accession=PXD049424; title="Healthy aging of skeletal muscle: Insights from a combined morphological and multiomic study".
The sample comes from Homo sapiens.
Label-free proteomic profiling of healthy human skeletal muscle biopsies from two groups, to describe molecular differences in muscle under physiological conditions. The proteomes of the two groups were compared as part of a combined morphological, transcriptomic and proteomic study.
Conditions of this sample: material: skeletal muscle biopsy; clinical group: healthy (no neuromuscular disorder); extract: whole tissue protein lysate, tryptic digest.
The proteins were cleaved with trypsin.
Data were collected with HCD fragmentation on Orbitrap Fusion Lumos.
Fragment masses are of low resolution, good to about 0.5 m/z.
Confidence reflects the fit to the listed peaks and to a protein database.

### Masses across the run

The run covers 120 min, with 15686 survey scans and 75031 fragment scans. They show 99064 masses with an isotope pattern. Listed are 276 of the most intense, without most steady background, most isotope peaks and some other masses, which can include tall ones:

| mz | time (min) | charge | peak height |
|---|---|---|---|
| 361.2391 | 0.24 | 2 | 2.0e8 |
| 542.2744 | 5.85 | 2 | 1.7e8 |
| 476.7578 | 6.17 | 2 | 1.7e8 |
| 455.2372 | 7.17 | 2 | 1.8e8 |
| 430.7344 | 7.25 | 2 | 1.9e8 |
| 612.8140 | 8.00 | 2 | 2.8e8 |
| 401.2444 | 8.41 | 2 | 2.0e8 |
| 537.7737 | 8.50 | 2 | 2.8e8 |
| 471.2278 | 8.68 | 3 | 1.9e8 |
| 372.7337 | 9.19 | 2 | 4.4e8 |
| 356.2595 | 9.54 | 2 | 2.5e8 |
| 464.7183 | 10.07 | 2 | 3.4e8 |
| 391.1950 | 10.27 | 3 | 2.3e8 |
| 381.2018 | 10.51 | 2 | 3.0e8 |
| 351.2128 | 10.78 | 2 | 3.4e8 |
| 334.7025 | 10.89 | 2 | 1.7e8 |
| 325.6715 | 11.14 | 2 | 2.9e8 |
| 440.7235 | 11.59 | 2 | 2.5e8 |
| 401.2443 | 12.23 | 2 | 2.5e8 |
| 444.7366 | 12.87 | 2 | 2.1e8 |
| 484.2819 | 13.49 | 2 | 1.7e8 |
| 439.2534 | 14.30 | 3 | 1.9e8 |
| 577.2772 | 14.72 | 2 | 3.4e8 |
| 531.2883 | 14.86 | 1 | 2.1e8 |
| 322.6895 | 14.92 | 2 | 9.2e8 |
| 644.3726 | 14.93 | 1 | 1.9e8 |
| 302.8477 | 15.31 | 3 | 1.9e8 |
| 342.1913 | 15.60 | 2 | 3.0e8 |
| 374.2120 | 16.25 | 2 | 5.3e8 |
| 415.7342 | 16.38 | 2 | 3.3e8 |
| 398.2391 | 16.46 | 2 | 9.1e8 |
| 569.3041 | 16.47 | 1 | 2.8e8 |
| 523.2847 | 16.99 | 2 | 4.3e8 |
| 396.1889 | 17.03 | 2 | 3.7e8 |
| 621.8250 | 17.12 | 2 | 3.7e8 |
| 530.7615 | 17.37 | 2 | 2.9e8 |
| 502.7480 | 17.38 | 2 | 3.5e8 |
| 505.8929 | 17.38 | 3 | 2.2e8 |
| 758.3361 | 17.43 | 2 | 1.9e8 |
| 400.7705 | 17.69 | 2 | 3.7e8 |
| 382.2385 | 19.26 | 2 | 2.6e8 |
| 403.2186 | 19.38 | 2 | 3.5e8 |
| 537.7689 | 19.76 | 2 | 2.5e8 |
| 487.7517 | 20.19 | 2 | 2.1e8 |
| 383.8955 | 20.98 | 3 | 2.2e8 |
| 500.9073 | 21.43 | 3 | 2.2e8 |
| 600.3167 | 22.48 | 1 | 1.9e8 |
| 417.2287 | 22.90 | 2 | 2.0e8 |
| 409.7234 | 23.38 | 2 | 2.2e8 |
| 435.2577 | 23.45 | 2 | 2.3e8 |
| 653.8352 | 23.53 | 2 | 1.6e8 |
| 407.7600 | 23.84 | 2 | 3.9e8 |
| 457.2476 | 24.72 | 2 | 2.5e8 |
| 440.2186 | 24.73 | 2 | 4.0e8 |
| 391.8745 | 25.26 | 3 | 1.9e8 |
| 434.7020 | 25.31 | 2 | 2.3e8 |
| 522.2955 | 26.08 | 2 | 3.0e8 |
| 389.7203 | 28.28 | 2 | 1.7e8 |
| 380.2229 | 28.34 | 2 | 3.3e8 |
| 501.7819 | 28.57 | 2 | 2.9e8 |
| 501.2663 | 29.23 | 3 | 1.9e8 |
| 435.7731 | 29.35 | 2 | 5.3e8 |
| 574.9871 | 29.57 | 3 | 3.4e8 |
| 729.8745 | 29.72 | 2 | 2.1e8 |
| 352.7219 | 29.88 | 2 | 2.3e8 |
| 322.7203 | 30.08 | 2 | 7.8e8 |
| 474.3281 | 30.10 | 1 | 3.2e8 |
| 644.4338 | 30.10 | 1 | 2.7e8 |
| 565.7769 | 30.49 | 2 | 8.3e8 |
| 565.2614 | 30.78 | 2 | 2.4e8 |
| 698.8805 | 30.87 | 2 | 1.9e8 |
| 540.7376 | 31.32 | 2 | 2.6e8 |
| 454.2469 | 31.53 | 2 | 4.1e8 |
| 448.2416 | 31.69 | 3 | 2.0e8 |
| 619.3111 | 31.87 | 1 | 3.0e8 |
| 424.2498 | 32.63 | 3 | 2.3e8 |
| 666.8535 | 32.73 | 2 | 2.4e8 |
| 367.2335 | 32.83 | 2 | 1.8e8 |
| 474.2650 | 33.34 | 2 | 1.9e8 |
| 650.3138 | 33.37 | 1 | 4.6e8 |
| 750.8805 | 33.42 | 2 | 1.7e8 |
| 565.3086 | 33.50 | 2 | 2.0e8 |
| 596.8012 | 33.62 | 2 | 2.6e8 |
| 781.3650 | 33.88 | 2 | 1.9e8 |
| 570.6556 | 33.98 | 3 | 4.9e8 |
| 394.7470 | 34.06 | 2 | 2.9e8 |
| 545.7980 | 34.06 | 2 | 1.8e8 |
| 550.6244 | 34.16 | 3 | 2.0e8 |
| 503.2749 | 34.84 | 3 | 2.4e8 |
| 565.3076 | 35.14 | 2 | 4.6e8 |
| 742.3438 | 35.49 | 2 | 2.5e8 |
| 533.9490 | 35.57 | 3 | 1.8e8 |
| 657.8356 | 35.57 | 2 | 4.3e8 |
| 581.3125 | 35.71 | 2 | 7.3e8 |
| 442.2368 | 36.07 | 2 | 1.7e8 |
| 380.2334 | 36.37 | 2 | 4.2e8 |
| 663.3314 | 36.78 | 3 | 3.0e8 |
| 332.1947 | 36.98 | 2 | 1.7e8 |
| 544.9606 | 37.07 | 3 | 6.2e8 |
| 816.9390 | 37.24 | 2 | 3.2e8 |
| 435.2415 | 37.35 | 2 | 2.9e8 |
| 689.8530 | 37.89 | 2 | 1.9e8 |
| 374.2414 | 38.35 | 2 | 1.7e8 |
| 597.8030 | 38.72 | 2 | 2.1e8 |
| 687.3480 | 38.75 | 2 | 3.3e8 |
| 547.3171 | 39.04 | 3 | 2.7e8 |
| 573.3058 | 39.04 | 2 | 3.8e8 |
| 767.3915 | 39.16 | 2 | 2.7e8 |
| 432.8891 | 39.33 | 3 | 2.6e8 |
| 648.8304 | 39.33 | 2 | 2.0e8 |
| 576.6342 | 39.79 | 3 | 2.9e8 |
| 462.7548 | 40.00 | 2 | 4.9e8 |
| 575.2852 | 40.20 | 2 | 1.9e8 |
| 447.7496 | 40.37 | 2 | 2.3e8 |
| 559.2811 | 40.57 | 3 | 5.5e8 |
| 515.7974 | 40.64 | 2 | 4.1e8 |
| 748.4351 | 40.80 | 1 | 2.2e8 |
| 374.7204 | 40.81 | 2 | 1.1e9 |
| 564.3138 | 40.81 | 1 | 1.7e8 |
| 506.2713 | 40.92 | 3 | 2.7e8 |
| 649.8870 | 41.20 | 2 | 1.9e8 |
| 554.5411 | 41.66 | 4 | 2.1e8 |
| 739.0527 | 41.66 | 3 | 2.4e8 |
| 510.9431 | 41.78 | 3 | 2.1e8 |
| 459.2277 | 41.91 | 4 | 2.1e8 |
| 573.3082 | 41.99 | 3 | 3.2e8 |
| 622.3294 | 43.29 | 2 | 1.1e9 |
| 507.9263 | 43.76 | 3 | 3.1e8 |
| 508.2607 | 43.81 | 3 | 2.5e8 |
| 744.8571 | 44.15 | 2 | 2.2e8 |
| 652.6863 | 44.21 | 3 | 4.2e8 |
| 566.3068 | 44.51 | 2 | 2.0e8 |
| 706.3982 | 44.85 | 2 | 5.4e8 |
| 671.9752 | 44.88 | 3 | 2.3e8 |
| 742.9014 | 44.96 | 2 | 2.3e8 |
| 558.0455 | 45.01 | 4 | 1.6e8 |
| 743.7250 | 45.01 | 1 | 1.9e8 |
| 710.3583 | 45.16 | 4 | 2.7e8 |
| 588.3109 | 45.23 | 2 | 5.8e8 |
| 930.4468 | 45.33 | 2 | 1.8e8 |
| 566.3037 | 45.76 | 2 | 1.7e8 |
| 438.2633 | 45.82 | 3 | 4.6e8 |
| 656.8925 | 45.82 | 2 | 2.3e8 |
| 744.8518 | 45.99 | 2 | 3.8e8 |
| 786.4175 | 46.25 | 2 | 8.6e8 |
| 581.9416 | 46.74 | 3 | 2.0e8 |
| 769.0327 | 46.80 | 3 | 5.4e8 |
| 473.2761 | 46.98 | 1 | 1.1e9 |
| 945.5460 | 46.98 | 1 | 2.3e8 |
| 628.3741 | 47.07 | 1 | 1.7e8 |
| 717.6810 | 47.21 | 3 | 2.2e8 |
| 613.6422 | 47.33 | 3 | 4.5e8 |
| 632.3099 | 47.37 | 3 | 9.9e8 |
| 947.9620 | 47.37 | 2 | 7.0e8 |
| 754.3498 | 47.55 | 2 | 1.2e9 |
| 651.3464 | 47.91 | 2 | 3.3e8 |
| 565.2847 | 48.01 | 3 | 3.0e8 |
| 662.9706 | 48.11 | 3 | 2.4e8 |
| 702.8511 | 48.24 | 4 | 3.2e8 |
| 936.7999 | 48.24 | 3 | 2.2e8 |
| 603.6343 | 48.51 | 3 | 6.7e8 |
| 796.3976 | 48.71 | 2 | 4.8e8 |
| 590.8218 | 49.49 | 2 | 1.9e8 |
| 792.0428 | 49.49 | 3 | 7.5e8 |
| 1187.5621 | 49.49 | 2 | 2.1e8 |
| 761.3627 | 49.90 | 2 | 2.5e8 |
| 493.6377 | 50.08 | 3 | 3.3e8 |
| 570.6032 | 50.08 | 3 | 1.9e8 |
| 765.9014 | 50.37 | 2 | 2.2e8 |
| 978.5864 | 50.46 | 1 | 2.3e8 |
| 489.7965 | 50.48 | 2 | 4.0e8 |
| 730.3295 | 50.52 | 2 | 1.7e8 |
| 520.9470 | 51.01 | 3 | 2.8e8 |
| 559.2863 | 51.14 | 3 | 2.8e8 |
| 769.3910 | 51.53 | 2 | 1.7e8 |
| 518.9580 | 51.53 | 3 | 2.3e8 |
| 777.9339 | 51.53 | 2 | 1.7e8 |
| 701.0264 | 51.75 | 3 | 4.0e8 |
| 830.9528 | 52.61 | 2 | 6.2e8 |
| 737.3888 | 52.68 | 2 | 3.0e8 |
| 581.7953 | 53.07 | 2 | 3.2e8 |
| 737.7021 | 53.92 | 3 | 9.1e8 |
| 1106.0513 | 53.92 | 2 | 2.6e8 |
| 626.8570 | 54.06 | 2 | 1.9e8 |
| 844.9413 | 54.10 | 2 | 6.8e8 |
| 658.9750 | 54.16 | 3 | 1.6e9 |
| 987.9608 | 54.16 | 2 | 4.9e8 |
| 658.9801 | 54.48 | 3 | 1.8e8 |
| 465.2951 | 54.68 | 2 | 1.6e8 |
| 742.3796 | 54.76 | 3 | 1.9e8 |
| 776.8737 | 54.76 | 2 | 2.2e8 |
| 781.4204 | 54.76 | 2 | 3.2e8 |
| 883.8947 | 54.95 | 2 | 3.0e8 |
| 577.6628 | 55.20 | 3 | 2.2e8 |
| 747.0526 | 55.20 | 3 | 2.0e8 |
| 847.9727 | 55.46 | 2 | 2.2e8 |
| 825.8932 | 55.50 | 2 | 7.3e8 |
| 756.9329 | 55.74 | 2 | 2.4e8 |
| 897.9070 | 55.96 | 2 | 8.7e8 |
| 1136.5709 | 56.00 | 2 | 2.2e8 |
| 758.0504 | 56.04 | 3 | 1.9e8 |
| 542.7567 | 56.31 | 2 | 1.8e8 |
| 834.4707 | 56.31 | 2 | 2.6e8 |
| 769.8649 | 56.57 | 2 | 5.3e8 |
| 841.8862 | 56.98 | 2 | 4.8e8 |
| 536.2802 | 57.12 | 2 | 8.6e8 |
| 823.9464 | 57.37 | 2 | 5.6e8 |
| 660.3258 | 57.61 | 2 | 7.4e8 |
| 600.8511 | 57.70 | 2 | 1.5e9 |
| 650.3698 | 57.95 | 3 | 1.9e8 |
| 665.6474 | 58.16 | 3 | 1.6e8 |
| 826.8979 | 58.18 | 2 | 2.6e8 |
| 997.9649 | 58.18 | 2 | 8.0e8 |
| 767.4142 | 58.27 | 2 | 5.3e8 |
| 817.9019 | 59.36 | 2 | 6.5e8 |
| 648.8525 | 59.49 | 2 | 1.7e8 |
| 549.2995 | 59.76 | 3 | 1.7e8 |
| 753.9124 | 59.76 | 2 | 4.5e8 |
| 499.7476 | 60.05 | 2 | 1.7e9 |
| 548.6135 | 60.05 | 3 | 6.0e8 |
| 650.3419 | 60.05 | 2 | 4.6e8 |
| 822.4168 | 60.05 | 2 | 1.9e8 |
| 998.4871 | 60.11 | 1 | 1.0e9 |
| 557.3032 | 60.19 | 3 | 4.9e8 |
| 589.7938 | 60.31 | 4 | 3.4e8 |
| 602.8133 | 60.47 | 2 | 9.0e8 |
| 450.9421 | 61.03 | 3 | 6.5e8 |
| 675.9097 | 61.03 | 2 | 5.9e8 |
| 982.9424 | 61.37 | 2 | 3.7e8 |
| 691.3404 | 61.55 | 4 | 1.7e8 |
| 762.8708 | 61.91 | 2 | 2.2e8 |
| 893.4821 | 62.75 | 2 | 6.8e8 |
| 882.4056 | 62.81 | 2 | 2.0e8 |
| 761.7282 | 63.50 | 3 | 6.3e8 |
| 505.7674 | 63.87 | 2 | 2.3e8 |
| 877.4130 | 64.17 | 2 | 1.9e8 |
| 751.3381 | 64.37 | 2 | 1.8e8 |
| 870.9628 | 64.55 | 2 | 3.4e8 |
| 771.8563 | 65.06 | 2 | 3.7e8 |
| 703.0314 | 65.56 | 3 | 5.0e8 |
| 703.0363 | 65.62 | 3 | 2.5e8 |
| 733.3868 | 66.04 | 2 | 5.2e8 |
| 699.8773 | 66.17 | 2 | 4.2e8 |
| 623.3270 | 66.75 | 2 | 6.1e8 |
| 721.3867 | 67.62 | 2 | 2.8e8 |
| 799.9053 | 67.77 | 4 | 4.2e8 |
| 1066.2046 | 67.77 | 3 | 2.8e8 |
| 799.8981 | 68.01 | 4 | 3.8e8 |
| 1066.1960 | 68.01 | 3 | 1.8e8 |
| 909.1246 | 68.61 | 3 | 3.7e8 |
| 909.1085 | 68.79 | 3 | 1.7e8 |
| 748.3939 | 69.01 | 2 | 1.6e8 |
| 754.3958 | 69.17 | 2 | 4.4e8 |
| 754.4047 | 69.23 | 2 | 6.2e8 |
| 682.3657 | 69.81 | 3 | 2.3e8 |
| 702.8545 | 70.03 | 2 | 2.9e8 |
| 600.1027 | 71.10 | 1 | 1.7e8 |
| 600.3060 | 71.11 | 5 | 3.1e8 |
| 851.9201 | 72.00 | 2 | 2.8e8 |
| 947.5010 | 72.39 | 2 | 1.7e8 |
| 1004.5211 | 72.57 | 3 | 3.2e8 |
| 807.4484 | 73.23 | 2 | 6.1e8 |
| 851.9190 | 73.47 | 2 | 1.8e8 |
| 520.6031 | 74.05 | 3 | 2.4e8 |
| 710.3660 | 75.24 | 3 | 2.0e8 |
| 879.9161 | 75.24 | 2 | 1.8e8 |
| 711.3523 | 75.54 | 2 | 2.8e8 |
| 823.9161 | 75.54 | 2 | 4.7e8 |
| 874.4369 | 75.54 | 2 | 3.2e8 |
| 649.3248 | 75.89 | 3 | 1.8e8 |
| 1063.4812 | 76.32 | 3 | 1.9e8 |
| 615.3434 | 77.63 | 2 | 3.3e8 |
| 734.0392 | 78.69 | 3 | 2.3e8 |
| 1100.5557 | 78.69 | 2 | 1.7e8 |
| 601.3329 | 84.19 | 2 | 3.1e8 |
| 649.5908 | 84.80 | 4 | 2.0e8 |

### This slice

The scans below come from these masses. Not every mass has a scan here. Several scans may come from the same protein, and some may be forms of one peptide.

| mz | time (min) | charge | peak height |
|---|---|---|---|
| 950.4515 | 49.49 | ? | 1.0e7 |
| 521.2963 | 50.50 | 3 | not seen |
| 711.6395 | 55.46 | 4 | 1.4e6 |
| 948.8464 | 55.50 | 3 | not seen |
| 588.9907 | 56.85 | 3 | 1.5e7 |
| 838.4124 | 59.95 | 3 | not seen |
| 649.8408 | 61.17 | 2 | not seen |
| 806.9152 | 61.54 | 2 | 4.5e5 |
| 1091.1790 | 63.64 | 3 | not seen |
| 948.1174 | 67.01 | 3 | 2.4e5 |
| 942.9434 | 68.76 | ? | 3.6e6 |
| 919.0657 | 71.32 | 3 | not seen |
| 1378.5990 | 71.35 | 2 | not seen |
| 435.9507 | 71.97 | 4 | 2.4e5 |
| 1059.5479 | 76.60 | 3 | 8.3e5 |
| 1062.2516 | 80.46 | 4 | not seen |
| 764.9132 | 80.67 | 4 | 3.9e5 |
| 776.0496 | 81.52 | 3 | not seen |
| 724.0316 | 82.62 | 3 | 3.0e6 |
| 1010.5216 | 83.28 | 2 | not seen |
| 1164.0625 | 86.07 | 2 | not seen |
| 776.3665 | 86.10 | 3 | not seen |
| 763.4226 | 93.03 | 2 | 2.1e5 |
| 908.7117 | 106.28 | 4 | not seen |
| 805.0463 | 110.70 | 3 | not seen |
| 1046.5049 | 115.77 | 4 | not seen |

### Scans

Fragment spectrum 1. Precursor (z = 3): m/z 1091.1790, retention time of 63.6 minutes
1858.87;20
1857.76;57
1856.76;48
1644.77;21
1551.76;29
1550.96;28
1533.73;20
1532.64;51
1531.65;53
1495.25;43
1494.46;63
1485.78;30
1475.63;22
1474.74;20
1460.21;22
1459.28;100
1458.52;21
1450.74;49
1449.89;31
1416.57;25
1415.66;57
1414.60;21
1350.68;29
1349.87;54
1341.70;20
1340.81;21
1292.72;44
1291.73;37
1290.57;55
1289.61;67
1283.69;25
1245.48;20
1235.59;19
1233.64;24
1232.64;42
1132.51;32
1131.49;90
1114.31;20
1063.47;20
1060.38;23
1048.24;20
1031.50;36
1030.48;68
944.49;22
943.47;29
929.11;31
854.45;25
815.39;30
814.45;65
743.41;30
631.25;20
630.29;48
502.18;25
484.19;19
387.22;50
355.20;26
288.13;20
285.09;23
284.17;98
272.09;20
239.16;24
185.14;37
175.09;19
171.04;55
What it could be:
  AVLASMDNENMHTPDIGGQ[Deamidated]GTTSEAIQDVIR | 35%
  AVLASMDNEN[Deamidated]MHTPDIGGQGTTSEAIQDVIR | 30%
  AVLASMDN[Deamidated]ENMHTPDIGGQGTTSEAIQDVIR | 10%
  none of these | 25%
The peaks do not settle the modification site.
Protein: Isocitrate dehydrogenase [NAD] subunit gamma, mitochondrial (IDH3G, P51553), if the peptide is right
Annotation, assuming the first: b(2) (171.04) | y(1) (175.09) | b(3) (284.17) | y(2) (288.13) | b(4) (355.20) | y(3) (387.22) | y(4)-H2O (484.19) | y(4) (502.18) | y(5) (630.29) | y(5) iso1 (631.25) | y(6) (743.41) | y(7) (814.45) | y(7) iso1 (815.39) | y(18)++ (929.11) | y(8) (943.47) | y(8) iso1 (944.49) | y(9) (1030.48) | y(9) iso1 (1031.50) | y(20)++ (1048.24) | y(21)++ (1114.31) | y(10) (1131.49) | y(10) iso1 (1132.51) | y(11) (1232.64) | y(11) iso1 (1233.64) | y(23)++ (1235.59) | y(24)-H2O++ (1283.69) | y(12) (1289.61) | y(12) iso1 (1290.57) | y(24)++ (1292.72) | y(25)++ (1349.87) | b(13) (1414.60) | y(26)++ (1415.66) | y(27)++ (1459.28) | y(14) (1475.63) | y(28)-H2O++ (1485.78) | y(28)++ (1494.46) | y(29)++ (1550.96)

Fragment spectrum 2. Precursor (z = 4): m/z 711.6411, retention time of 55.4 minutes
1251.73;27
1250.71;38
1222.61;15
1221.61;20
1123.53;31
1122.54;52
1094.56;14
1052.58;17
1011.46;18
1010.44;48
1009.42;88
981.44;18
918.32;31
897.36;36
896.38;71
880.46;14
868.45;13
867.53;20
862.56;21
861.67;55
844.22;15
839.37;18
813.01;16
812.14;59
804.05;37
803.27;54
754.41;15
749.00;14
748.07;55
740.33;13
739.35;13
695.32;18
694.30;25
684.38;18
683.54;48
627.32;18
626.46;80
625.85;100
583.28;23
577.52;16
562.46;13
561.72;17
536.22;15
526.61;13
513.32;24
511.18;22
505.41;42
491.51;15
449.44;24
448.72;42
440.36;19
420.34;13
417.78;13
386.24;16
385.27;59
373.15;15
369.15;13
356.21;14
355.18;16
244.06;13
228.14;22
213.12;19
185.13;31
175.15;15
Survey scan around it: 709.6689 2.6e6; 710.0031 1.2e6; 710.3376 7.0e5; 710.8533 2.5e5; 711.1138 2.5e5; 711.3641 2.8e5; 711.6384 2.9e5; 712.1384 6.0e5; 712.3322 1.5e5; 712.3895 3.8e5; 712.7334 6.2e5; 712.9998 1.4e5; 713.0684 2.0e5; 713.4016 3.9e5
What it could be:
  RPDVDQQGLLVQEDPTGQLQLKPLR | 99%
Protein: Xin actin-binding repeat-containing protein 1 (XIRP1, Q702N8)
Annotation: y(1) (175.15) | b(3)++ (185.13) | b(3) (369.15) | y(3) (385.27) | y(3) iso1 (386.24) | b(7)++ (420.34) | b(8)++ (448.72) | b(9)++ (505.41) | y(4) (513.32) | b(10)++ (561.72) | y(10)++ (577.52) | b(5) (583.28) | y(11)++ (625.85) | y(5) (626.46) | y(5) iso1 (627.32) | y(12)++ (683.54) | b(6)-NH3 (694.30) | y(13)++ (748.07) | y(6) (754.41) | y(14)++ (812.14) | b(7) (839.37) | y(15)++ (861.67) | y(7) (867.53) | b(8) or b(16)++ (896.38) | y(16)++ (918.32) | a(9) (981.44) | b(9) (1009.42) | b(9) iso1 (1010.44) | y(9) (1052.58) | a(10) (1094.56) | b(10) (1122.54) | b(10) iso1 (1123.53) | b(11) (1221.61) | b(11) iso1 (1222.61) | y(11) (1250.71) | y(11) iso1 (1251.73)

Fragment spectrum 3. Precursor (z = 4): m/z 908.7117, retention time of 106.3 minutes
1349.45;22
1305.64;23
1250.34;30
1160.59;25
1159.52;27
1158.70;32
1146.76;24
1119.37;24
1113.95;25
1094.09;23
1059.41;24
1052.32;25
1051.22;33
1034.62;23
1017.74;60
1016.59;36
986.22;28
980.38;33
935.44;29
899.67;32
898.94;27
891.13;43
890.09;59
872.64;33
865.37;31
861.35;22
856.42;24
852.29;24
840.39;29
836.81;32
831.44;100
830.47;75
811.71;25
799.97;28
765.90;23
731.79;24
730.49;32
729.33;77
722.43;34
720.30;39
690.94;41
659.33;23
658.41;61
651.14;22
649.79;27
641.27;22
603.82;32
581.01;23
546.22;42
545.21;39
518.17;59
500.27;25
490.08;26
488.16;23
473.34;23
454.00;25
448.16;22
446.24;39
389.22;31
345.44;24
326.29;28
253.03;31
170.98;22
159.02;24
What it could be:
  SLDMAIDPDSLTYTVQHQVLGSDQWTALVTGLR via the M+1 peak | 90%
Protein: Striated muscle preferentially expressed protein kinase (SPEG, Q15772)
Annotation: Imm-W (159.02) | y(4) (446.24) | b(5) (518.17) | y(5) (545.21) | y(6)-NH3 (641.27) | y(6) (658.41) | y(6) iso1 (659.33) | y(7) (729.33) | y(7) iso1 (730.49) | y(8) (830.47) | y(16)++ (872.64) | b(17)-H2O++ (935.44) | y(9) (1016.59)

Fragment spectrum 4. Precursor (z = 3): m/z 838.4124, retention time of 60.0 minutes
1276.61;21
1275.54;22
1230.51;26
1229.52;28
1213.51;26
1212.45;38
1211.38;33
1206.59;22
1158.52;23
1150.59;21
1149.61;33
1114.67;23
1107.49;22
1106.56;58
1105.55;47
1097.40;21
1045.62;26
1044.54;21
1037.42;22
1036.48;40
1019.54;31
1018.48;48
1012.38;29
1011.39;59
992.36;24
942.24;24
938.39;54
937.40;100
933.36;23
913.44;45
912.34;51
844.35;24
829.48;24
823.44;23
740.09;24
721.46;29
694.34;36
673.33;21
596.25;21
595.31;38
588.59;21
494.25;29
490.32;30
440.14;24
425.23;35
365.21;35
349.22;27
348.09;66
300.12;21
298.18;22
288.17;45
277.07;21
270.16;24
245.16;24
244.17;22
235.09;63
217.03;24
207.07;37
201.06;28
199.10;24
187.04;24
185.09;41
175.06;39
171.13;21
What it could be: no confident match

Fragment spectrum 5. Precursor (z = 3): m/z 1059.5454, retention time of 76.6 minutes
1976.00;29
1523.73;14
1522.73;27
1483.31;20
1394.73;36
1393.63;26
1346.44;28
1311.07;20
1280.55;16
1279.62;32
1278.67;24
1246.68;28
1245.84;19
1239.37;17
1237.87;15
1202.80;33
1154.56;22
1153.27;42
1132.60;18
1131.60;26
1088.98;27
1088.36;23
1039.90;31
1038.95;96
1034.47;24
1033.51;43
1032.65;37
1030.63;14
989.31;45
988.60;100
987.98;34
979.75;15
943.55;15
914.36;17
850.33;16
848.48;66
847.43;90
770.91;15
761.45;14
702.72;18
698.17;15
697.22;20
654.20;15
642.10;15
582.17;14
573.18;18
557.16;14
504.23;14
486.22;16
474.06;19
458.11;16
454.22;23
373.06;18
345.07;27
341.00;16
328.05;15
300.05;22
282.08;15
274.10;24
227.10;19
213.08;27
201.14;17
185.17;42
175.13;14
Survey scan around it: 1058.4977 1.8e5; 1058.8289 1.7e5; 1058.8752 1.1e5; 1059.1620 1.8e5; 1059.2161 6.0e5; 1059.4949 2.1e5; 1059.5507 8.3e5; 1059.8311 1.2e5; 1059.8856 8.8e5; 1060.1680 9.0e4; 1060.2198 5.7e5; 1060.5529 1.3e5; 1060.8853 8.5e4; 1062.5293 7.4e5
What it could be:
  IVSGEAESVEVTPENLQ[Deamidated]DFVGKPVFTVER | 55%
  IVSGEAESVEVTPEN[Deamidated]LQDFVGKPVFTVER | 20%
  none of these | 25%
The peaks do not settle the modification site.
Protein: Lon protease homolog, mitochondrial (LONP1, P36776), if the peptide is right
Annotation, assuming the first: y(1) (175.13) | a(2) (185.17) | b(2) (213.08) | b(3)-H2O (282.08) | b(3) (300.05) | b(5) (486.22) | y(4) (504.23) | b(6) (557.16) | y(7) (847.43) | y(17)++ (988.60) | y(9) (1032.65) | y(18)++ (1038.95) | y(19)++ (1088.98) | y(10) (1131.60) | y(10) iso1 (1132.60) | y(20)++ (1153.27) | y(21)++ (1202.80) | y(11) (1278.67) | y(23)++ (1311.07) | y(24)++ (1346.44) | y(12) (1393.63) | y(13) (1522.73) | y(13) iso1 (1523.73) | y(17) (1976.00)

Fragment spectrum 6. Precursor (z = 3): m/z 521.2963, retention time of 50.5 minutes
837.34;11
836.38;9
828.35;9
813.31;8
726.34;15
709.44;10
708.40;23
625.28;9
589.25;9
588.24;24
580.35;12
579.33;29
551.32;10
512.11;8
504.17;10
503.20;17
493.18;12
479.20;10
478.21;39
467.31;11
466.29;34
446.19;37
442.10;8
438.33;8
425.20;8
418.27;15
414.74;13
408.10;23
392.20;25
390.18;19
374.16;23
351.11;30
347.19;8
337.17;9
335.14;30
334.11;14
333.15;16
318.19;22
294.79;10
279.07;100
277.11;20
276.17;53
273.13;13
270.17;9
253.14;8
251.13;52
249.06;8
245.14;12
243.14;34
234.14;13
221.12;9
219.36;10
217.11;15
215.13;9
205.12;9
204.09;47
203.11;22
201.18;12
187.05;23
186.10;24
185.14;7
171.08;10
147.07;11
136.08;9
What it could be:
  IRPVIEQTFPFSK | 99%
Protein: NAD(P)H oxidoreductase RTN4IP1, mitochondrial (RTN4IP1, Q8WWV3)
Annotation: y(1) (147.07) | y(2)-NH3 (217.11) | y(2) (234.14) | b(2)-NH3 (253.14) | b(2) (270.17) | a(4) (438.33) | b(4) (466.29) | b(4) iso1 (467.31) | y(4) (478.21) | y(4) iso1 (479.20) | a(5) (551.32) | b(5) (579.33) | b(5) iso1 (580.35) | y(5) (625.28) | b(6) or b(12)++ (708.40) | y(6) (726.34) | b(7) or y(7)-H2O (836.38)

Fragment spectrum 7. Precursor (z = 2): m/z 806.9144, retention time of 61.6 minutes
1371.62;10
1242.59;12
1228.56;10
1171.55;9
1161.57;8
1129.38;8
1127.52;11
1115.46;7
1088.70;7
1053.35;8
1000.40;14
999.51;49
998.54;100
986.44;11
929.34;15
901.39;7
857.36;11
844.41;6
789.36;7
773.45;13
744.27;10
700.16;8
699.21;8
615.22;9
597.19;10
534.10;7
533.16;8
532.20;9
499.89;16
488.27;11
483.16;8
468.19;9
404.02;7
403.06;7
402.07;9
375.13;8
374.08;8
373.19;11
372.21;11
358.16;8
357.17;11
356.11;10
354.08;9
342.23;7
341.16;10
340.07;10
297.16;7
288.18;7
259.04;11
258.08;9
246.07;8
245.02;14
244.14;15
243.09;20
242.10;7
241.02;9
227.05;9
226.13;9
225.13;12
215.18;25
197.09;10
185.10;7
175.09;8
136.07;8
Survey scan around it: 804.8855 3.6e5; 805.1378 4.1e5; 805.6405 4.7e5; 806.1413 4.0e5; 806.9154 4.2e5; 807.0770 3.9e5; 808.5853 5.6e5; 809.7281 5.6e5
What it could be:
  ELDQEPGAGLDSLIR | 99%
Protein: Integrin beta-1-binding protein 2 (ITGB1BP2, Q9UKP3)
Annotation: y(1) (175.09) | a(2) (215.18) | b(2)-H2O (225.13) | b(2) (243.09) | y(2) (288.18) | b(3)-H2O (340.07) | b(3) (358.16) | b(4)-H2O (468.19) | y(4) (488.27) | y(10)++ (499.89) | b(5)-H2O (597.19) | b(5) (615.22) | y(7) (773.45) | y(8) (844.41) | y(9) (901.39) | y(10) (998.54) | y(10) iso1 (999.51) | y(11) (1127.52)

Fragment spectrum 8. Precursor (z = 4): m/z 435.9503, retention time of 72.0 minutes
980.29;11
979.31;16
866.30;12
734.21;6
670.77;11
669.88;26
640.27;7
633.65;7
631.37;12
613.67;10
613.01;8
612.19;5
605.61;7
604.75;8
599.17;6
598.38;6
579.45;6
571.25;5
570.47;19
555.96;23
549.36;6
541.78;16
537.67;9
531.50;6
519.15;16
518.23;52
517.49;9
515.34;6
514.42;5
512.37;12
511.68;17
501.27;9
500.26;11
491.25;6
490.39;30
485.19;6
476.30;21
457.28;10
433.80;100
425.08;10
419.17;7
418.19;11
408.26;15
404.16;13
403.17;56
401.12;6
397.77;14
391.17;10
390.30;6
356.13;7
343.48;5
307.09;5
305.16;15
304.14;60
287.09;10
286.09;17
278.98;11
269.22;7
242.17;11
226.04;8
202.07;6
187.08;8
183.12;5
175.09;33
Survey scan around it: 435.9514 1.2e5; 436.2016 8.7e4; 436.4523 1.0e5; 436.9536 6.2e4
What it could be: none found

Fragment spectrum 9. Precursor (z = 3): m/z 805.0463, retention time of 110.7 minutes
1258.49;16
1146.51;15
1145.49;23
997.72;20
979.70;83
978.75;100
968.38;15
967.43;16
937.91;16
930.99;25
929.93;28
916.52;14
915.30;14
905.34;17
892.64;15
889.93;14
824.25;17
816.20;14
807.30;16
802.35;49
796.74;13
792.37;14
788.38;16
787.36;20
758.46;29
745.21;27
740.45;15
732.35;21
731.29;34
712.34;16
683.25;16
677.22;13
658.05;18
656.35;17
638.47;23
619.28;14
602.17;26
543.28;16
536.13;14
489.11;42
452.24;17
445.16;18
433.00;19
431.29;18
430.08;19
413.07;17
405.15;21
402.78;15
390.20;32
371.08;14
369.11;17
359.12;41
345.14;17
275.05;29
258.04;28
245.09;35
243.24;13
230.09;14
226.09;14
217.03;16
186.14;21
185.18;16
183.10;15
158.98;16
What it could be:
  WAFFMASGPC[Carbamidomethyl]LDDIAELVDAGK | 99%
Protein: NAD(P)H oxidoreductase RTN4IP1, mitochondrial (RTN4IP1, Q8WWV3)
Annotation: Imm-W (158.98) | a(2) (230.09) | y(5)++ (245.09) | b(2) (258.04) | y(3) (275.05) | y(4) (390.20) | b(3) (405.15) | y(5) (489.11) | y(6) (602.17) | b(5) (683.25) | y(7) (731.29) | y(7) iso1 (732.35) | y(14)++ (758.46) | y(8) (802.35) | y(9) (915.30) | y(11) (1145.49) | y(11) iso1 (1146.51) | y(12) (1258.49)

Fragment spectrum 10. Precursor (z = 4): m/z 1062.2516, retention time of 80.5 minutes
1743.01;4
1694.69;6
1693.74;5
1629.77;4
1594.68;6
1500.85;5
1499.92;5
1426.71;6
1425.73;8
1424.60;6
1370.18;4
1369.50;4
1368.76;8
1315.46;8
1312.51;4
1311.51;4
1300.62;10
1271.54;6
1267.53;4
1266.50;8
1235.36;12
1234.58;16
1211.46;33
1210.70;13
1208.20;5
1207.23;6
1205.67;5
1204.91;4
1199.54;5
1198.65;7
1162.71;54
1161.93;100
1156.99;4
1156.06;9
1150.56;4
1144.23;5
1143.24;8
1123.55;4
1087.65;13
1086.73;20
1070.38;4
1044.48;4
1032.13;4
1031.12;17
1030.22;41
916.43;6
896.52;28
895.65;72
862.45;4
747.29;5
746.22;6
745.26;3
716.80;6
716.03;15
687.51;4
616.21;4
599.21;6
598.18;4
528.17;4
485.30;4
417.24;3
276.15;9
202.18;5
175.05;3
What it could be:
  SNTGGQAFPQC[Carbamidomethyl]VFDHWQILPGDPFDNSSRPSQVVAETR via the M+1 peak | 60%
  SNTGGQAFPQC[Carbamidomethyl]VFDHWQ[Deamidated]ILPGDPFDNSSRPSQVVAETR | 20%
  none of these | 20%
Protein: Elongation factor 2 (EEF2, P13639), if the peptide is right
Annotation, assuming the first: y(1) (175.05) | b(2) (202.18) | y(2) (276.15) | b(5) (417.24) | b(6)-NH3 (528.17) | b(7)-H2O (598.18) | b(7)-NH3 (599.21) | b(7) (616.21) | y(13)++ (716.03) | b(8)-H2O (745.26) | b(8)-NH3 (746.22) | y(16)++ (895.65) | y(19)++ (1030.22) | y(20)++ or y(28)+++ (1086.73) | y(21)++ (1143.24) | y(30)+++ (1161.93) | y(22)++ (1207.23) | y(31)+++ (1210.70) | y(32)+++ (1234.58) | y(23)++ (1300.62) | y(24)++ (1368.76)

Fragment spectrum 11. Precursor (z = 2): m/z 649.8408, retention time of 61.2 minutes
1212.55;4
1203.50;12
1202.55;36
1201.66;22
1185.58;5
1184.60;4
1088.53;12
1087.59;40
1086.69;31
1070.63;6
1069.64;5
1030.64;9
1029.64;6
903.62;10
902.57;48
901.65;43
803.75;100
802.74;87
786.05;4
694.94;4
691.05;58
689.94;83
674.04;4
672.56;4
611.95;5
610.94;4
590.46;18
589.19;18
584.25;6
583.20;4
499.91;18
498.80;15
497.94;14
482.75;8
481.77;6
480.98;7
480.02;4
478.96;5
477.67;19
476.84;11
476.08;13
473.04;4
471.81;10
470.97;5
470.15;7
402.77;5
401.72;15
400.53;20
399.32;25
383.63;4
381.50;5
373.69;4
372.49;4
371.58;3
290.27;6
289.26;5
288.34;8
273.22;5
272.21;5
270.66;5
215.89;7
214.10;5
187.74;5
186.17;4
What it could be: no confident match

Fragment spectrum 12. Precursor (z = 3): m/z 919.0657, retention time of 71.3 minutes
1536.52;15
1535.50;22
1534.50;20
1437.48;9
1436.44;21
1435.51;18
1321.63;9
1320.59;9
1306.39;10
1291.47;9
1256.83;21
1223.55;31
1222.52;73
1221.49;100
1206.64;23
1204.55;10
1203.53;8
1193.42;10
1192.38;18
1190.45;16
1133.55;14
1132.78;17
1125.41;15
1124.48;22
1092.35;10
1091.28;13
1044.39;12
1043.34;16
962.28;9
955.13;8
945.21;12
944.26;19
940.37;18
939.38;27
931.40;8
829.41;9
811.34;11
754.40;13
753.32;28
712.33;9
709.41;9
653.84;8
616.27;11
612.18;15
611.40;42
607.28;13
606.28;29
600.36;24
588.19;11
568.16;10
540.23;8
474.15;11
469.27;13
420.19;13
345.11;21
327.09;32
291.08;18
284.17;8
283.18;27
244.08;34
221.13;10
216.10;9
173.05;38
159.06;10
What it could be:
  DGATFSC[Carbamidomethyl]EVSHDEVPGQWFWEGSK | 99%
Protein: Isoform 7 of Obscurin (OBSCN, Q5VST9-7)
Annotation: Imm-W (159.06) | b(2) (173.05) | a(3) or y(2)-H2O (216.10) | b(3) (244.08) | y(3) (291.08) | b(4)-H2O (327.09) | b(4) (345.11) | y(4) (420.19) | b(5)-H2O (474.15) | y(14)+++ (568.16) | y(5) (606.28) | y(5) iso1 (607.28) | y(10)++ (611.40) | b(12)++ (653.84) | b(13)-H2O++ (709.41) | y(6) (753.32) | y(6) iso1 (754.40) | y(7) (939.38) | y(7) iso1 (940.37) | y(16)++ (944.26) | y(9) (1124.48) | y(9) iso1 (1125.41) | y(19)++ (1132.78) | y(10)-H2O (1203.53) | y(10)-NH3 (1204.55) | y(10) (1221.49) | y(10) iso1 (1222.52) | y(21)++ (1256.83) | b(12) (1306.39) | y(11) (1320.59) | y(11) iso1 (1321.63) | b(13) (1435.51) | b(14) (1534.50) | b(14) iso1 (1535.50)

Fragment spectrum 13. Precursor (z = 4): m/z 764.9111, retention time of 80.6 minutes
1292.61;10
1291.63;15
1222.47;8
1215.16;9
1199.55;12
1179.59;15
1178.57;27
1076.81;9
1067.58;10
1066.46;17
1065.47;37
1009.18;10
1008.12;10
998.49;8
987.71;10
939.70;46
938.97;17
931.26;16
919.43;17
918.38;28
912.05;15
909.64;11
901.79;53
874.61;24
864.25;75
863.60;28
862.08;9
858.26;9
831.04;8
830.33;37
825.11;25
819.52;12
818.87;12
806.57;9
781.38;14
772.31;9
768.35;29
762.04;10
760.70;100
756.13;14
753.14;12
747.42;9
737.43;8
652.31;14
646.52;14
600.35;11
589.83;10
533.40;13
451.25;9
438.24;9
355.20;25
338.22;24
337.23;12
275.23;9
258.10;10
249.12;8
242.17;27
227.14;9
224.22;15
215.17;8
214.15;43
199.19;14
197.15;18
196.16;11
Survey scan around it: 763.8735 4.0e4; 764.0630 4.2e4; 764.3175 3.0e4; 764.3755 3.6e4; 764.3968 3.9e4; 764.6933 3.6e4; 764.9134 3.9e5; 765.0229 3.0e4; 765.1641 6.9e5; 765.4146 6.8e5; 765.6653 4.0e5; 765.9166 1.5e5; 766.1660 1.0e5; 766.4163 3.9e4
What it could be:
  SHLPGGKAVAQFVLETEDC[Carbamidomethyl]VFIKELLR | 80%
  none of these | 20%
Protein: Rab15 effector protein (REP15, Q6BDI9), if the peptide is right
Annotation: b(6)++ (275.23) | b(3) (338.22) | y(18)+++ (737.43) | precursor-H2O++++ (760.70) | y(12)++ (762.04) | b(15)++ (768.35) | b(16)++ (818.87) | b(9)-NH3 (830.33) | y(7) or b(10) (918.38)

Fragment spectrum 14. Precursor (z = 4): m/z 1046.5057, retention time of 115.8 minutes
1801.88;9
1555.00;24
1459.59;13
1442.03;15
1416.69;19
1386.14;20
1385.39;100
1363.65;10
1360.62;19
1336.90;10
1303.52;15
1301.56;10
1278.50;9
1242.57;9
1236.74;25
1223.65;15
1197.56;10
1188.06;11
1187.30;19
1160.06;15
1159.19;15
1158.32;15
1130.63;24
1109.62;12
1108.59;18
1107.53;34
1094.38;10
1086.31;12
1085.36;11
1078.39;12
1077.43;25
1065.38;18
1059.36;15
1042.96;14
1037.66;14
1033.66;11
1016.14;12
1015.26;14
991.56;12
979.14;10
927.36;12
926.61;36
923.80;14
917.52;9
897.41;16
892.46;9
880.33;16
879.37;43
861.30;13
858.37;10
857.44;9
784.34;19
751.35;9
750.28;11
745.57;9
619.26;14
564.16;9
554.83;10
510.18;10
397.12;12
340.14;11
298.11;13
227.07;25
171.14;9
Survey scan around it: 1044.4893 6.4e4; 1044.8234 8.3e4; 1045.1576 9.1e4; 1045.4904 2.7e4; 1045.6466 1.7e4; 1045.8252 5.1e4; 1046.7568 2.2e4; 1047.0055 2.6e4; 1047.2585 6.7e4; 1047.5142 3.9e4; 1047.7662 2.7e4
What it could be:
  HPAELAME[Dehydrated]PTP[Oxidation]ELPAEVLMVEVENVVHEDFQVTEEVK | 30%
  HPAELAME[Dehydrated]P[Oxidation]TPELPAEVLMVEVENVVHEDFQVTEEVK | 10%
  none of these | 60%
The peaks do not settle the modification site.
Protein: Lon protease homolog, mitochondrial (LONP1, P36776), if the peptide is right
Annotation, assuming the first: b(6) (619.26) | b(7) (750.28) | b(8) (861.30) | b(10) (1059.36) | y(18)++ (1065.38) | b(20)++ or y(9)-NH3 (1077.43) | y(9) (1094.38) | y(19)++ (1130.63) | y(20)++ (1187.30) | y(10) (1223.65) | y(21)++ (1236.74) | b(12) (1301.56) | y(23)++ (1336.90) | y(11) (1360.62) | y(24)++ (1385.39) | y(25)++ (1442.03) | y(12) (1459.59) | y(15) (1801.88)

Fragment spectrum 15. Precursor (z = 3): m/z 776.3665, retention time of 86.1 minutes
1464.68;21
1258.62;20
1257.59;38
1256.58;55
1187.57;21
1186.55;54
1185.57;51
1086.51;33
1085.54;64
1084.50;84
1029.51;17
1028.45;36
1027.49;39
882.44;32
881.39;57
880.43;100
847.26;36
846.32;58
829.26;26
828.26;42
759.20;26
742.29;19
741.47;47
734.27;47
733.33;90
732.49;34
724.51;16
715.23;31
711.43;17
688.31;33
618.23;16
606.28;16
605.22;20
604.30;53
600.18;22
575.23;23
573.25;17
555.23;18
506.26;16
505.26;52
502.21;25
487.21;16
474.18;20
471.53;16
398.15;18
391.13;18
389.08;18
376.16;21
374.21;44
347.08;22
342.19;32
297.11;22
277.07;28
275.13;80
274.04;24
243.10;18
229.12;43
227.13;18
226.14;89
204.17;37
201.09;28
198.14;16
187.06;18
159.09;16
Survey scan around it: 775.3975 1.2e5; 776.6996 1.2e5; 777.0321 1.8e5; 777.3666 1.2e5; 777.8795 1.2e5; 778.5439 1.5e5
What it could be:
  LDIC[Carbamidomethyl]GEGTPQATGFFEVMVAGK | 90%
Protein: Selenoprotein W (SELENOW, P63302)
Annotation: y(2)-NH3 (187.06) | a(2) (201.09) | y(2) (204.17) | b(2) (229.12) | y(3) (275.13) | b(3) (342.19) | y(4) (374.21) | a(4) (474.18) | y(5)-H2O (487.21) | b(4) (502.21) | y(5) (505.26) | y(5) iso1 (506.26) | y(6) (604.30) | y(6) iso1 (605.22) | b(6) (688.31) | b(14)++ (724.51) | y(7) (733.33) | y(7) iso1 (734.27) | y(14)++ (741.47) | b(8) (846.32) | b(8) iso1 (847.26) | y(8) (880.43) | y(8) iso1 (881.39) | y(9) (1027.49) | y(10) (1084.50) | y(10) iso1 (1085.54) | y(11) (1185.57) | y(12) (1256.58) | y(12) iso1 (1257.59) | y(14)-NH3 (1464.68)

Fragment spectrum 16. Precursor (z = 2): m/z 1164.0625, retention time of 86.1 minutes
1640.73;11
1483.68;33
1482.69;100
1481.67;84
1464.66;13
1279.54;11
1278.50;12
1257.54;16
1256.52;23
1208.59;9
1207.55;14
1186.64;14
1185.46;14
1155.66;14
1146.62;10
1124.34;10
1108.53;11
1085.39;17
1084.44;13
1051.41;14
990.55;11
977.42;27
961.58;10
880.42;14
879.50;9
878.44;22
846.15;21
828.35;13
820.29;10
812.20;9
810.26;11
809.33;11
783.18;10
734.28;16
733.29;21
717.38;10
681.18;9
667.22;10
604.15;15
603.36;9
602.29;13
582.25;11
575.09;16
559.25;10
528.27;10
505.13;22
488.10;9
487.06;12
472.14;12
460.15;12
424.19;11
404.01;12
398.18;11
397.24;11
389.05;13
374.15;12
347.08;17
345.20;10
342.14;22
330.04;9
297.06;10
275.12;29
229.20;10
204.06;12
Same neutral mass as scan 15, at another charge and at about the same time. Shared peaks include scan 15's y(4), y(5), y(6), y(7), y(8), y(10), y(11) and y(12).
What it could be:
  LDIC[Carbamidomethyl]GEGTPQATGFFEVMVAGK | 90%
Protein: Selenoprotein W (SELENOW, P63302)
Annotation: y(2) (204.06) | y(3) (275.12) | b(3) (342.14) | y(4) (374.15) | y(5) (505.13) | b(5) (559.25) | y(6) (604.15) | y(7) (733.29) | y(16)++ (820.29) | b(8)-H2O (828.35) | b(8) (846.15) | y(8) (880.42) | y(10) (1084.44) | b(11)-H2O (1124.34) | y(11) (1185.46) | y(12) (1256.52) | y(12) iso1 (1257.54) | y(14)-NH3 (1464.66) | y(14) (1481.67)

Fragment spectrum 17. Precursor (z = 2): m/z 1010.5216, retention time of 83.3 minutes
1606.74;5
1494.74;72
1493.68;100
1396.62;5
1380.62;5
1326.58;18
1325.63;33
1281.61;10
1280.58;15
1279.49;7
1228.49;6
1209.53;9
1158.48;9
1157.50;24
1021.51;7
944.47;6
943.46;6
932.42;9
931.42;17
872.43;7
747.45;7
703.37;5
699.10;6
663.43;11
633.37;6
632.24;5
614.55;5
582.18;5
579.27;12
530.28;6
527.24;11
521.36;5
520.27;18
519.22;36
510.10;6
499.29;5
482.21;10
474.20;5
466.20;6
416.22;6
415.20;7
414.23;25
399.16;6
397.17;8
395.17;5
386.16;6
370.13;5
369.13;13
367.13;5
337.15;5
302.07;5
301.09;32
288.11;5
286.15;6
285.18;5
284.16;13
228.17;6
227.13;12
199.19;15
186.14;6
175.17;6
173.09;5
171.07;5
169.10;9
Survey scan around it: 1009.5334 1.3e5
What it could be:
  DGQLLPAPAPEPSC[Carbamidomethyl]LWLR | 99%
Protein: Striated muscle preferentially expressed protein kinase (SPEG, Q15772)
Annotation: b(2) (173.09) | y(1) (175.17) | b(3)-NH3 (284.16) | y(2) (288.11) | b(3) (301.09) | a(4) (386.16) | b(4)-NH3 (397.17) | b(4) (414.23) | b(4) iso1 (415.20) | y(3) (474.20) | a(5) (499.29) | b(5)-NH3 (510.10) | b(5) (527.24) | y(9)++ (579.27) | y(11)++ (663.43) | y(7) (931.42) | y(7) iso1 (932.42) | b(10)-NH3 (943.46) | y(9) (1157.50) | y(9) iso1 (1158.48) | y(10) (1228.49) | y(11) (1325.63) | y(11) iso1 (1326.58) | y(12) (1396.62) | y(13) (1493.68) | y(13) iso1 (1494.74) | y(14) (1606.74)

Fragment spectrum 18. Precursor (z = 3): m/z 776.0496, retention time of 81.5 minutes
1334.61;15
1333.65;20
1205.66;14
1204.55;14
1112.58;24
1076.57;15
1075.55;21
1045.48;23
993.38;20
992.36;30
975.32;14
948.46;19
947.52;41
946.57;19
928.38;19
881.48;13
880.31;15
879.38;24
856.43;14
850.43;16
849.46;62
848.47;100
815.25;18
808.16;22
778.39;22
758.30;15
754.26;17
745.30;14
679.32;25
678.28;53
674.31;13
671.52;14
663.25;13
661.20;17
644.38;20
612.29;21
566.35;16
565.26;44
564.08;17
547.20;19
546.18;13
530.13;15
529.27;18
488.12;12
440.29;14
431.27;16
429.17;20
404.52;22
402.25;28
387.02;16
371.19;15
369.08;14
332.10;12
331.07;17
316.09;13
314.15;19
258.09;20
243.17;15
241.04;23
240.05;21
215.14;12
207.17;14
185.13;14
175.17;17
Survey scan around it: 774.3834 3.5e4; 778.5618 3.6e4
What it could be:
  QGQYSPM[Oxidation]AIEEQ[Deamidated]VAVIYAGVR | 55%
  QGQYSPM[Oxidation]AIEEQVAVIYAGVR via the M+1 peak | 15%
  QGQYSP[Oxidation]MAIEEQ[Deamidated]VAVIYAGVR | 10%
  none of these | 20%
Protein: ATP synthase F(1) complex subunit alpha, mitochondrial (ATP5F1A, P25705), if the peptide is right
Annotation, assuming the first: y(1) (175.17) | b(3) (314.15) | y(3) or b(6)++ (331.07) | y(4) (402.25) | b(5)-H2O (546.18) | b(5)-NH3 or y(5)-H2O (547.20) | b(5) (564.08) | y(5) (565.26) | y(5) iso1 (566.35) | b(6) (661.20) | y(6) (678.28) | y(6) iso1 (679.32) | b(7) (808.16) | y(8) (848.47) | y(8) iso1 (849.46) | b(8) (879.38) | b(8) iso1 (880.31) | y(9) (947.52) | y(9) iso1 (948.46) | b(9) (992.36) | b(9) iso1 (993.38) | y(11) (1205.66)

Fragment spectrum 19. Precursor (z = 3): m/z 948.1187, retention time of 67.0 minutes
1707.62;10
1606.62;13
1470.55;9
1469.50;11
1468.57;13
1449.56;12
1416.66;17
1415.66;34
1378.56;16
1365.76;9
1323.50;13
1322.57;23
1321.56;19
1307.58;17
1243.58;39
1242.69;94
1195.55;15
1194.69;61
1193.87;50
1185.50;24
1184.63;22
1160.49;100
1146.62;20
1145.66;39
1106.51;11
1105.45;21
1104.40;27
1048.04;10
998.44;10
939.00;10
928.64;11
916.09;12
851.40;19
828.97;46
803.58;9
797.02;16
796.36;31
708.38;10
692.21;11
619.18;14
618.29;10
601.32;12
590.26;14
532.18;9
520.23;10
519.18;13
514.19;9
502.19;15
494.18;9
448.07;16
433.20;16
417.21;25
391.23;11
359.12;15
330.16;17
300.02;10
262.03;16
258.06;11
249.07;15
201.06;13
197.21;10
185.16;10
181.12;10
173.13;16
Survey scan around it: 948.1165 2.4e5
What it could be:
  ISGTPPPVVTWTHFGC[Carbamidomethyl]PMEESEN[Deamidated]LR | 75%
  none of these | 25%
Protein: Striated muscle preferentially expressed protein kinase (SPEG, Q15772), if the peptide is right
Annotation: a(2) (173.13) | b(2) (201.06) | b(3) (258.06) | b(4) (359.12) | y(4)-H2O (514.19) | y(4) (532.18) | y(5)-H2O (601.32) | y(5) or b(12)++ (619.18) | y(20)+++ (796.36) | y(21)+++ (828.97) | y(19)++ (1145.66) | y(20)++ (1193.87) | y(21)++ (1242.69) | y(23)++ (1321.56) | y(11) (1322.57) | y(11) iso1 (1323.50) | y(13) (1606.62) | y(14) (1707.62)

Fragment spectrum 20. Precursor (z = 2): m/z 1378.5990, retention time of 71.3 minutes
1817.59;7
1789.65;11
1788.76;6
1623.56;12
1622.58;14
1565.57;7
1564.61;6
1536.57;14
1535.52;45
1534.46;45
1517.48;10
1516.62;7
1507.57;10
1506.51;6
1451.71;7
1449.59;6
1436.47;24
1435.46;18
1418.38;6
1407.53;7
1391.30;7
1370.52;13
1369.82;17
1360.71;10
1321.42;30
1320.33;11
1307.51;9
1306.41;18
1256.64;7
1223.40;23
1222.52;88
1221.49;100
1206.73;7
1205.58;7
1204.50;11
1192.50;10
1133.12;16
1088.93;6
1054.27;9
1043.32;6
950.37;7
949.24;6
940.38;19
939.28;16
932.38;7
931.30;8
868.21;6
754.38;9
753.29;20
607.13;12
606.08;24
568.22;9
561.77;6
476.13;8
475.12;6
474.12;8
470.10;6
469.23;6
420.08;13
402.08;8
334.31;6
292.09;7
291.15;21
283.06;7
What it could be:
  DGATFSC[Carbamidomethyl]EVSHDEVPGQWFWEGSK via the M+1 peak | 95%
Protein: Isoform 7 of Obscurin (OBSCN, Q5VST9-7)
Annotation: y(3) (291.15) | y(4)-H2O (402.08) | y(4) (420.08) | b(5)-H2O (474.12) | y(5) (606.08) | y(5) iso1 (607.13) | y(6) (753.29) | y(6) iso1 (754.38) | b(8) (868.21) | y(7) or a(9) (939.28) | b(9)-H2O (949.24) | b(10) (1054.27) | y(18)++ (1088.93) | y(10)-NH3 (1204.50) | y(10)-NH3 iso1 (1205.58) | y(10) (1221.49) | y(10) iso1 (1222.52) | y(21)++ (1256.64) | b(12) (1306.41) | b(12) iso1 (1307.51) | precursor-NH3++ (1369.82) | a(13) (1407.53) | b(13)-NH3 (1418.38) | b(13) (1435.46) | y(12) (1449.59) | a(14) (1506.51) | b(14)-H2O (1516.62) | b(14) (1534.46) | b(14) iso1 (1535.52) | y(13) (1564.61) | y(13) iso1 (1565.57) | y(15) (1788.76)

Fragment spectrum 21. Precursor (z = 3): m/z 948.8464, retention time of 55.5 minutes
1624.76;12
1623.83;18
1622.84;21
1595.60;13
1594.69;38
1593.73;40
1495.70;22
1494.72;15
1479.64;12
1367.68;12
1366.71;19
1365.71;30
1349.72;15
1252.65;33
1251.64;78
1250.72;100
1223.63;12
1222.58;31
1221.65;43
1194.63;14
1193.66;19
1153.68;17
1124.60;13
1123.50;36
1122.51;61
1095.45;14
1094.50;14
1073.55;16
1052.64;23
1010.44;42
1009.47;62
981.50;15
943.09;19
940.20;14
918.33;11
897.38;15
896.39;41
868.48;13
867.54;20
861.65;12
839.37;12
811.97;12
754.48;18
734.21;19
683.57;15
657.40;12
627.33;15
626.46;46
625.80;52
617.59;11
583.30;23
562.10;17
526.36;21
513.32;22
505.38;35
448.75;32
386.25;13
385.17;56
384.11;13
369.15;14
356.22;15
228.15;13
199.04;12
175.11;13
What it could be:
  RPDVDQQGLLVQEDPTGQLQLKPLR via the M+1 peak | 70%
  RPDVDQQGLLVQ[Deamidated]EDPTGQLQLKPLR | 15%
  none of these | 15%
Deamidation and a 13C precursor both add about 1 Da.
Protein: Xin actin-binding repeat-containing protein 1 (XIRP1, Q702N8)
Annotation, assuming the first: y(1) (175.11) | b(6)++ (356.22) | b(3) (369.15) | y(3) (385.17) | y(3) iso1 (386.25) | b(8)++ (448.75) | b(9)++ (505.38) | y(4) (513.32) | b(10)++ (562.10) | b(5) (583.30) | y(11)++ (625.80) | y(5) (626.46) | y(5) iso1 (627.33) | y(12)++ (683.57) | y(6) (754.48) | y(14)++ (811.97) | b(7) (839.37) | y(15)++ (861.65) | y(7) (867.54) | y(7) iso1 (868.48) | b(8) or b(16)++ (896.39) | y(16)++ (918.33) | a(9) (981.50) | b(9) (1009.47) | b(9) iso1 (1010.44) | y(9) (1052.64) | b(10) (1122.51) | b(10) iso1 (1123.50) | y(10) (1153.68) | a(11) (1193.66) | b(11) (1221.65) | b(11) iso1 (1222.58) | y(11) (1250.72) | y(11) iso1 (1251.64) | b(12) (1349.72) | y(12) (1365.71) | y(12) iso1 (1366.71) | y(13) (1494.72) | b(14) (1593.73) | b(14) iso1 (1594.69) | y(14) (1622.84) | y(14) iso1 (1623.83)

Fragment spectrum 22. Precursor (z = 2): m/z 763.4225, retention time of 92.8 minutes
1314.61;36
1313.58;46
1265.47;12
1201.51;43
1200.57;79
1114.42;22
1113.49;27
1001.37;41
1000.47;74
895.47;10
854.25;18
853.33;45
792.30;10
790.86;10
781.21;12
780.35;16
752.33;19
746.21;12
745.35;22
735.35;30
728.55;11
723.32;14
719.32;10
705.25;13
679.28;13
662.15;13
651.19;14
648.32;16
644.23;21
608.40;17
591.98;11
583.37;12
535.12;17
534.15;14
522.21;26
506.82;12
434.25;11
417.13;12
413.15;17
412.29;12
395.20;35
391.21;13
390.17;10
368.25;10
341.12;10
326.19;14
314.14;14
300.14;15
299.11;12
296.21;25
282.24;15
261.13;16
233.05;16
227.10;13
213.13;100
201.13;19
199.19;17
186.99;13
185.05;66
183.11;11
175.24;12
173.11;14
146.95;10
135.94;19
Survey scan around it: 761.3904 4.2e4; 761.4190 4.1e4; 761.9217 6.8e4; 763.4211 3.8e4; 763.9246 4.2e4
What it could be:
  VLLSLFTTEMLMK | 99%
Protein: Voltage-dependent L-type calcium channel subunit alpha-1S (CACNA1S, Q13698)
Annotation: y(1) (146.95) | a(2) (185.05) | b(2) (213.13) | b(3) (326.19) | y(3) (391.21) | b(4)-H2O (395.20) | b(4) (413.15) | y(4) (522.21) | y(5) (651.19) | y(6) (752.33) | y(7) (853.33) | y(7) iso1 (854.25) | y(8) (1000.47) | y(8) iso1 (1001.37) | y(9) (1113.49) | y(9) iso1 (1114.42) | y(10) (1200.57) | y(10) iso1 (1201.51) | y(11) (1313.58) | y(11) iso1 (1314.61)

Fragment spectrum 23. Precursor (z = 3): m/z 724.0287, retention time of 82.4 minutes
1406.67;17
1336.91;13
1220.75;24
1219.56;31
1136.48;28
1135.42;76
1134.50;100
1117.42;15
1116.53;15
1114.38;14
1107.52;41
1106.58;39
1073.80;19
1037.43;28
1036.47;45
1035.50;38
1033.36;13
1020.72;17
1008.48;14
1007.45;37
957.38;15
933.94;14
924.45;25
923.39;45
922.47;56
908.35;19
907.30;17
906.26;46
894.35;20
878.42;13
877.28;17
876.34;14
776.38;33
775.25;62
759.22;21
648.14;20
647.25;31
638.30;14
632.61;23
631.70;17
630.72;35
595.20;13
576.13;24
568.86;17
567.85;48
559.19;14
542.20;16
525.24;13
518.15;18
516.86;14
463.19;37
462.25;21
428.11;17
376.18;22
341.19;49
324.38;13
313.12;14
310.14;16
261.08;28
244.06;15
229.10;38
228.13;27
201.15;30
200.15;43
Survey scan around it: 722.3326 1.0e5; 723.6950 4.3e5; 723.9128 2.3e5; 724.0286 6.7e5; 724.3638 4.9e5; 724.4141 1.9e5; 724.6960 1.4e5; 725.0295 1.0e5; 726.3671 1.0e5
What it could be: unidentified

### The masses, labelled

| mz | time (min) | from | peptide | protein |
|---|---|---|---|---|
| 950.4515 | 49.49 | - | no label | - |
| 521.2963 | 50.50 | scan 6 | IRPVIEQTFPFSK | RTN4IP1 |
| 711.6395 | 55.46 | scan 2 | RPDVDQQGLLVQEDPTGQLQLKPLR | XIRP1 |
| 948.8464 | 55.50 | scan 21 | RPDVDQQGLLVQEDPTGQLQLKPLR via the M+1 peak (uncertain) | XIRP1 |
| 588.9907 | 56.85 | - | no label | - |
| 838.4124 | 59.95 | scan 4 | no label | - |
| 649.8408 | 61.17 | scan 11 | no label | - |
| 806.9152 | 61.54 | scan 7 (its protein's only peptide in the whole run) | ELDQEPGAGLDSLIR | ITGB1BP2 (rests on one peptide) |
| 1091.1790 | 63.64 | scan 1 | AVLASMDNENMHTPDIGGQ[Deamidated]GTTSEAIQDVIR (only a guess) | IDH3G, if the peptide is right |
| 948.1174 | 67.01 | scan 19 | ISGTPPPVVTWTHFGC[Carbamidomethyl]PMEESEN[Deamidated]LR (uncertain) | SPEG, if the peptide is right |
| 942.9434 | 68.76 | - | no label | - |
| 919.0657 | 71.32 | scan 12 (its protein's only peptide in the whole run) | DGATFSC[Carbamidomethyl]EVSHDEVPGQWFWEGSK | OBSCN (rests on one peptide) |
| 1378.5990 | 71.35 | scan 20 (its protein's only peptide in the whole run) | DGATFSC[Carbamidomethyl]EVSHDEVPGQWFWEGSK via the M+1 peak | OBSCN (rests on one peptide) |
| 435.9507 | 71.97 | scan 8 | no label | - |
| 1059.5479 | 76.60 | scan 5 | IVSGEAESVEVTPENLQ[Deamidated]DFVGKPVFTVER (uncertain) | LONP1, if the peptide is right |
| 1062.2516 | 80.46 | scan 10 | SNTGGQAFPQC[Carbamidomethyl]VFDHWQILPGDPFDNSSRPSQVVAETR via the M+1 peak (uncertain) | EEF2, if the peptide is right |
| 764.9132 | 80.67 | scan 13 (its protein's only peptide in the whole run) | SHLPGGKAVAQFVLETEDC[Carbamidomethyl]VFIKELLR (uncertain) | REP15, if the peptide is right (rests on one peptide) |
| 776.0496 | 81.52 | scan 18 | QGQYSPM[Oxidation]AIEEQ[Deamidated]VAVIYAGVR (uncertain) | ATP5F1A, if the peptide is right |
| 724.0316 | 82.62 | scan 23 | no label | - |
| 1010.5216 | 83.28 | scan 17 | DGQLLPAPAPEPSC[Carbamidomethyl]LWLR | SPEG |
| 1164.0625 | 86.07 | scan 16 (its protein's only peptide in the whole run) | LDIC[Carbamidomethyl]GEGTPQATGFFEVMVAGK | SELENOW (rests on one peptide) |
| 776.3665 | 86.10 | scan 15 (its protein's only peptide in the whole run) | LDIC[Carbamidomethyl]GEGTPQATGFFEVMVAGK | SELENOW (rests on one peptide) |
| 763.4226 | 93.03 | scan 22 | VLLSLFTTEMLMK | CACNA1S |
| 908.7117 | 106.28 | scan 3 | SLDMAIDPDSLTYTVQHQVLGSDQWTALVTGLR via the M+1 peak | SPEG |
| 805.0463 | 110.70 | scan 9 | WAFFMASGPC[Carbamidomethyl]LDDIAELVDAGK | RTN4IP1 |
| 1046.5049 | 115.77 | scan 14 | HPAELAME[Dehydrated]PTP[Oxidation]ELPAEVLMVEVENVVHEDFQVTEEVK (only a guess) | LONP1, if the peptide is right |

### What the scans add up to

- Scans 3 and 17: 2 peptides of Striated muscle preferentially expressed protein kinase (SPEG, Q15772). These scans cover residues 79-96 and 1308-1340 of its 3267 residues. Scan 19 may belong here too.
- Scans 6 and 9: 2 peptides of NAD(P)H oxidoreductase RTN4IP1, mitochondrial (RTN4IP1, Q8WWV3). These scans cover residues 340-374 of its 396 residues.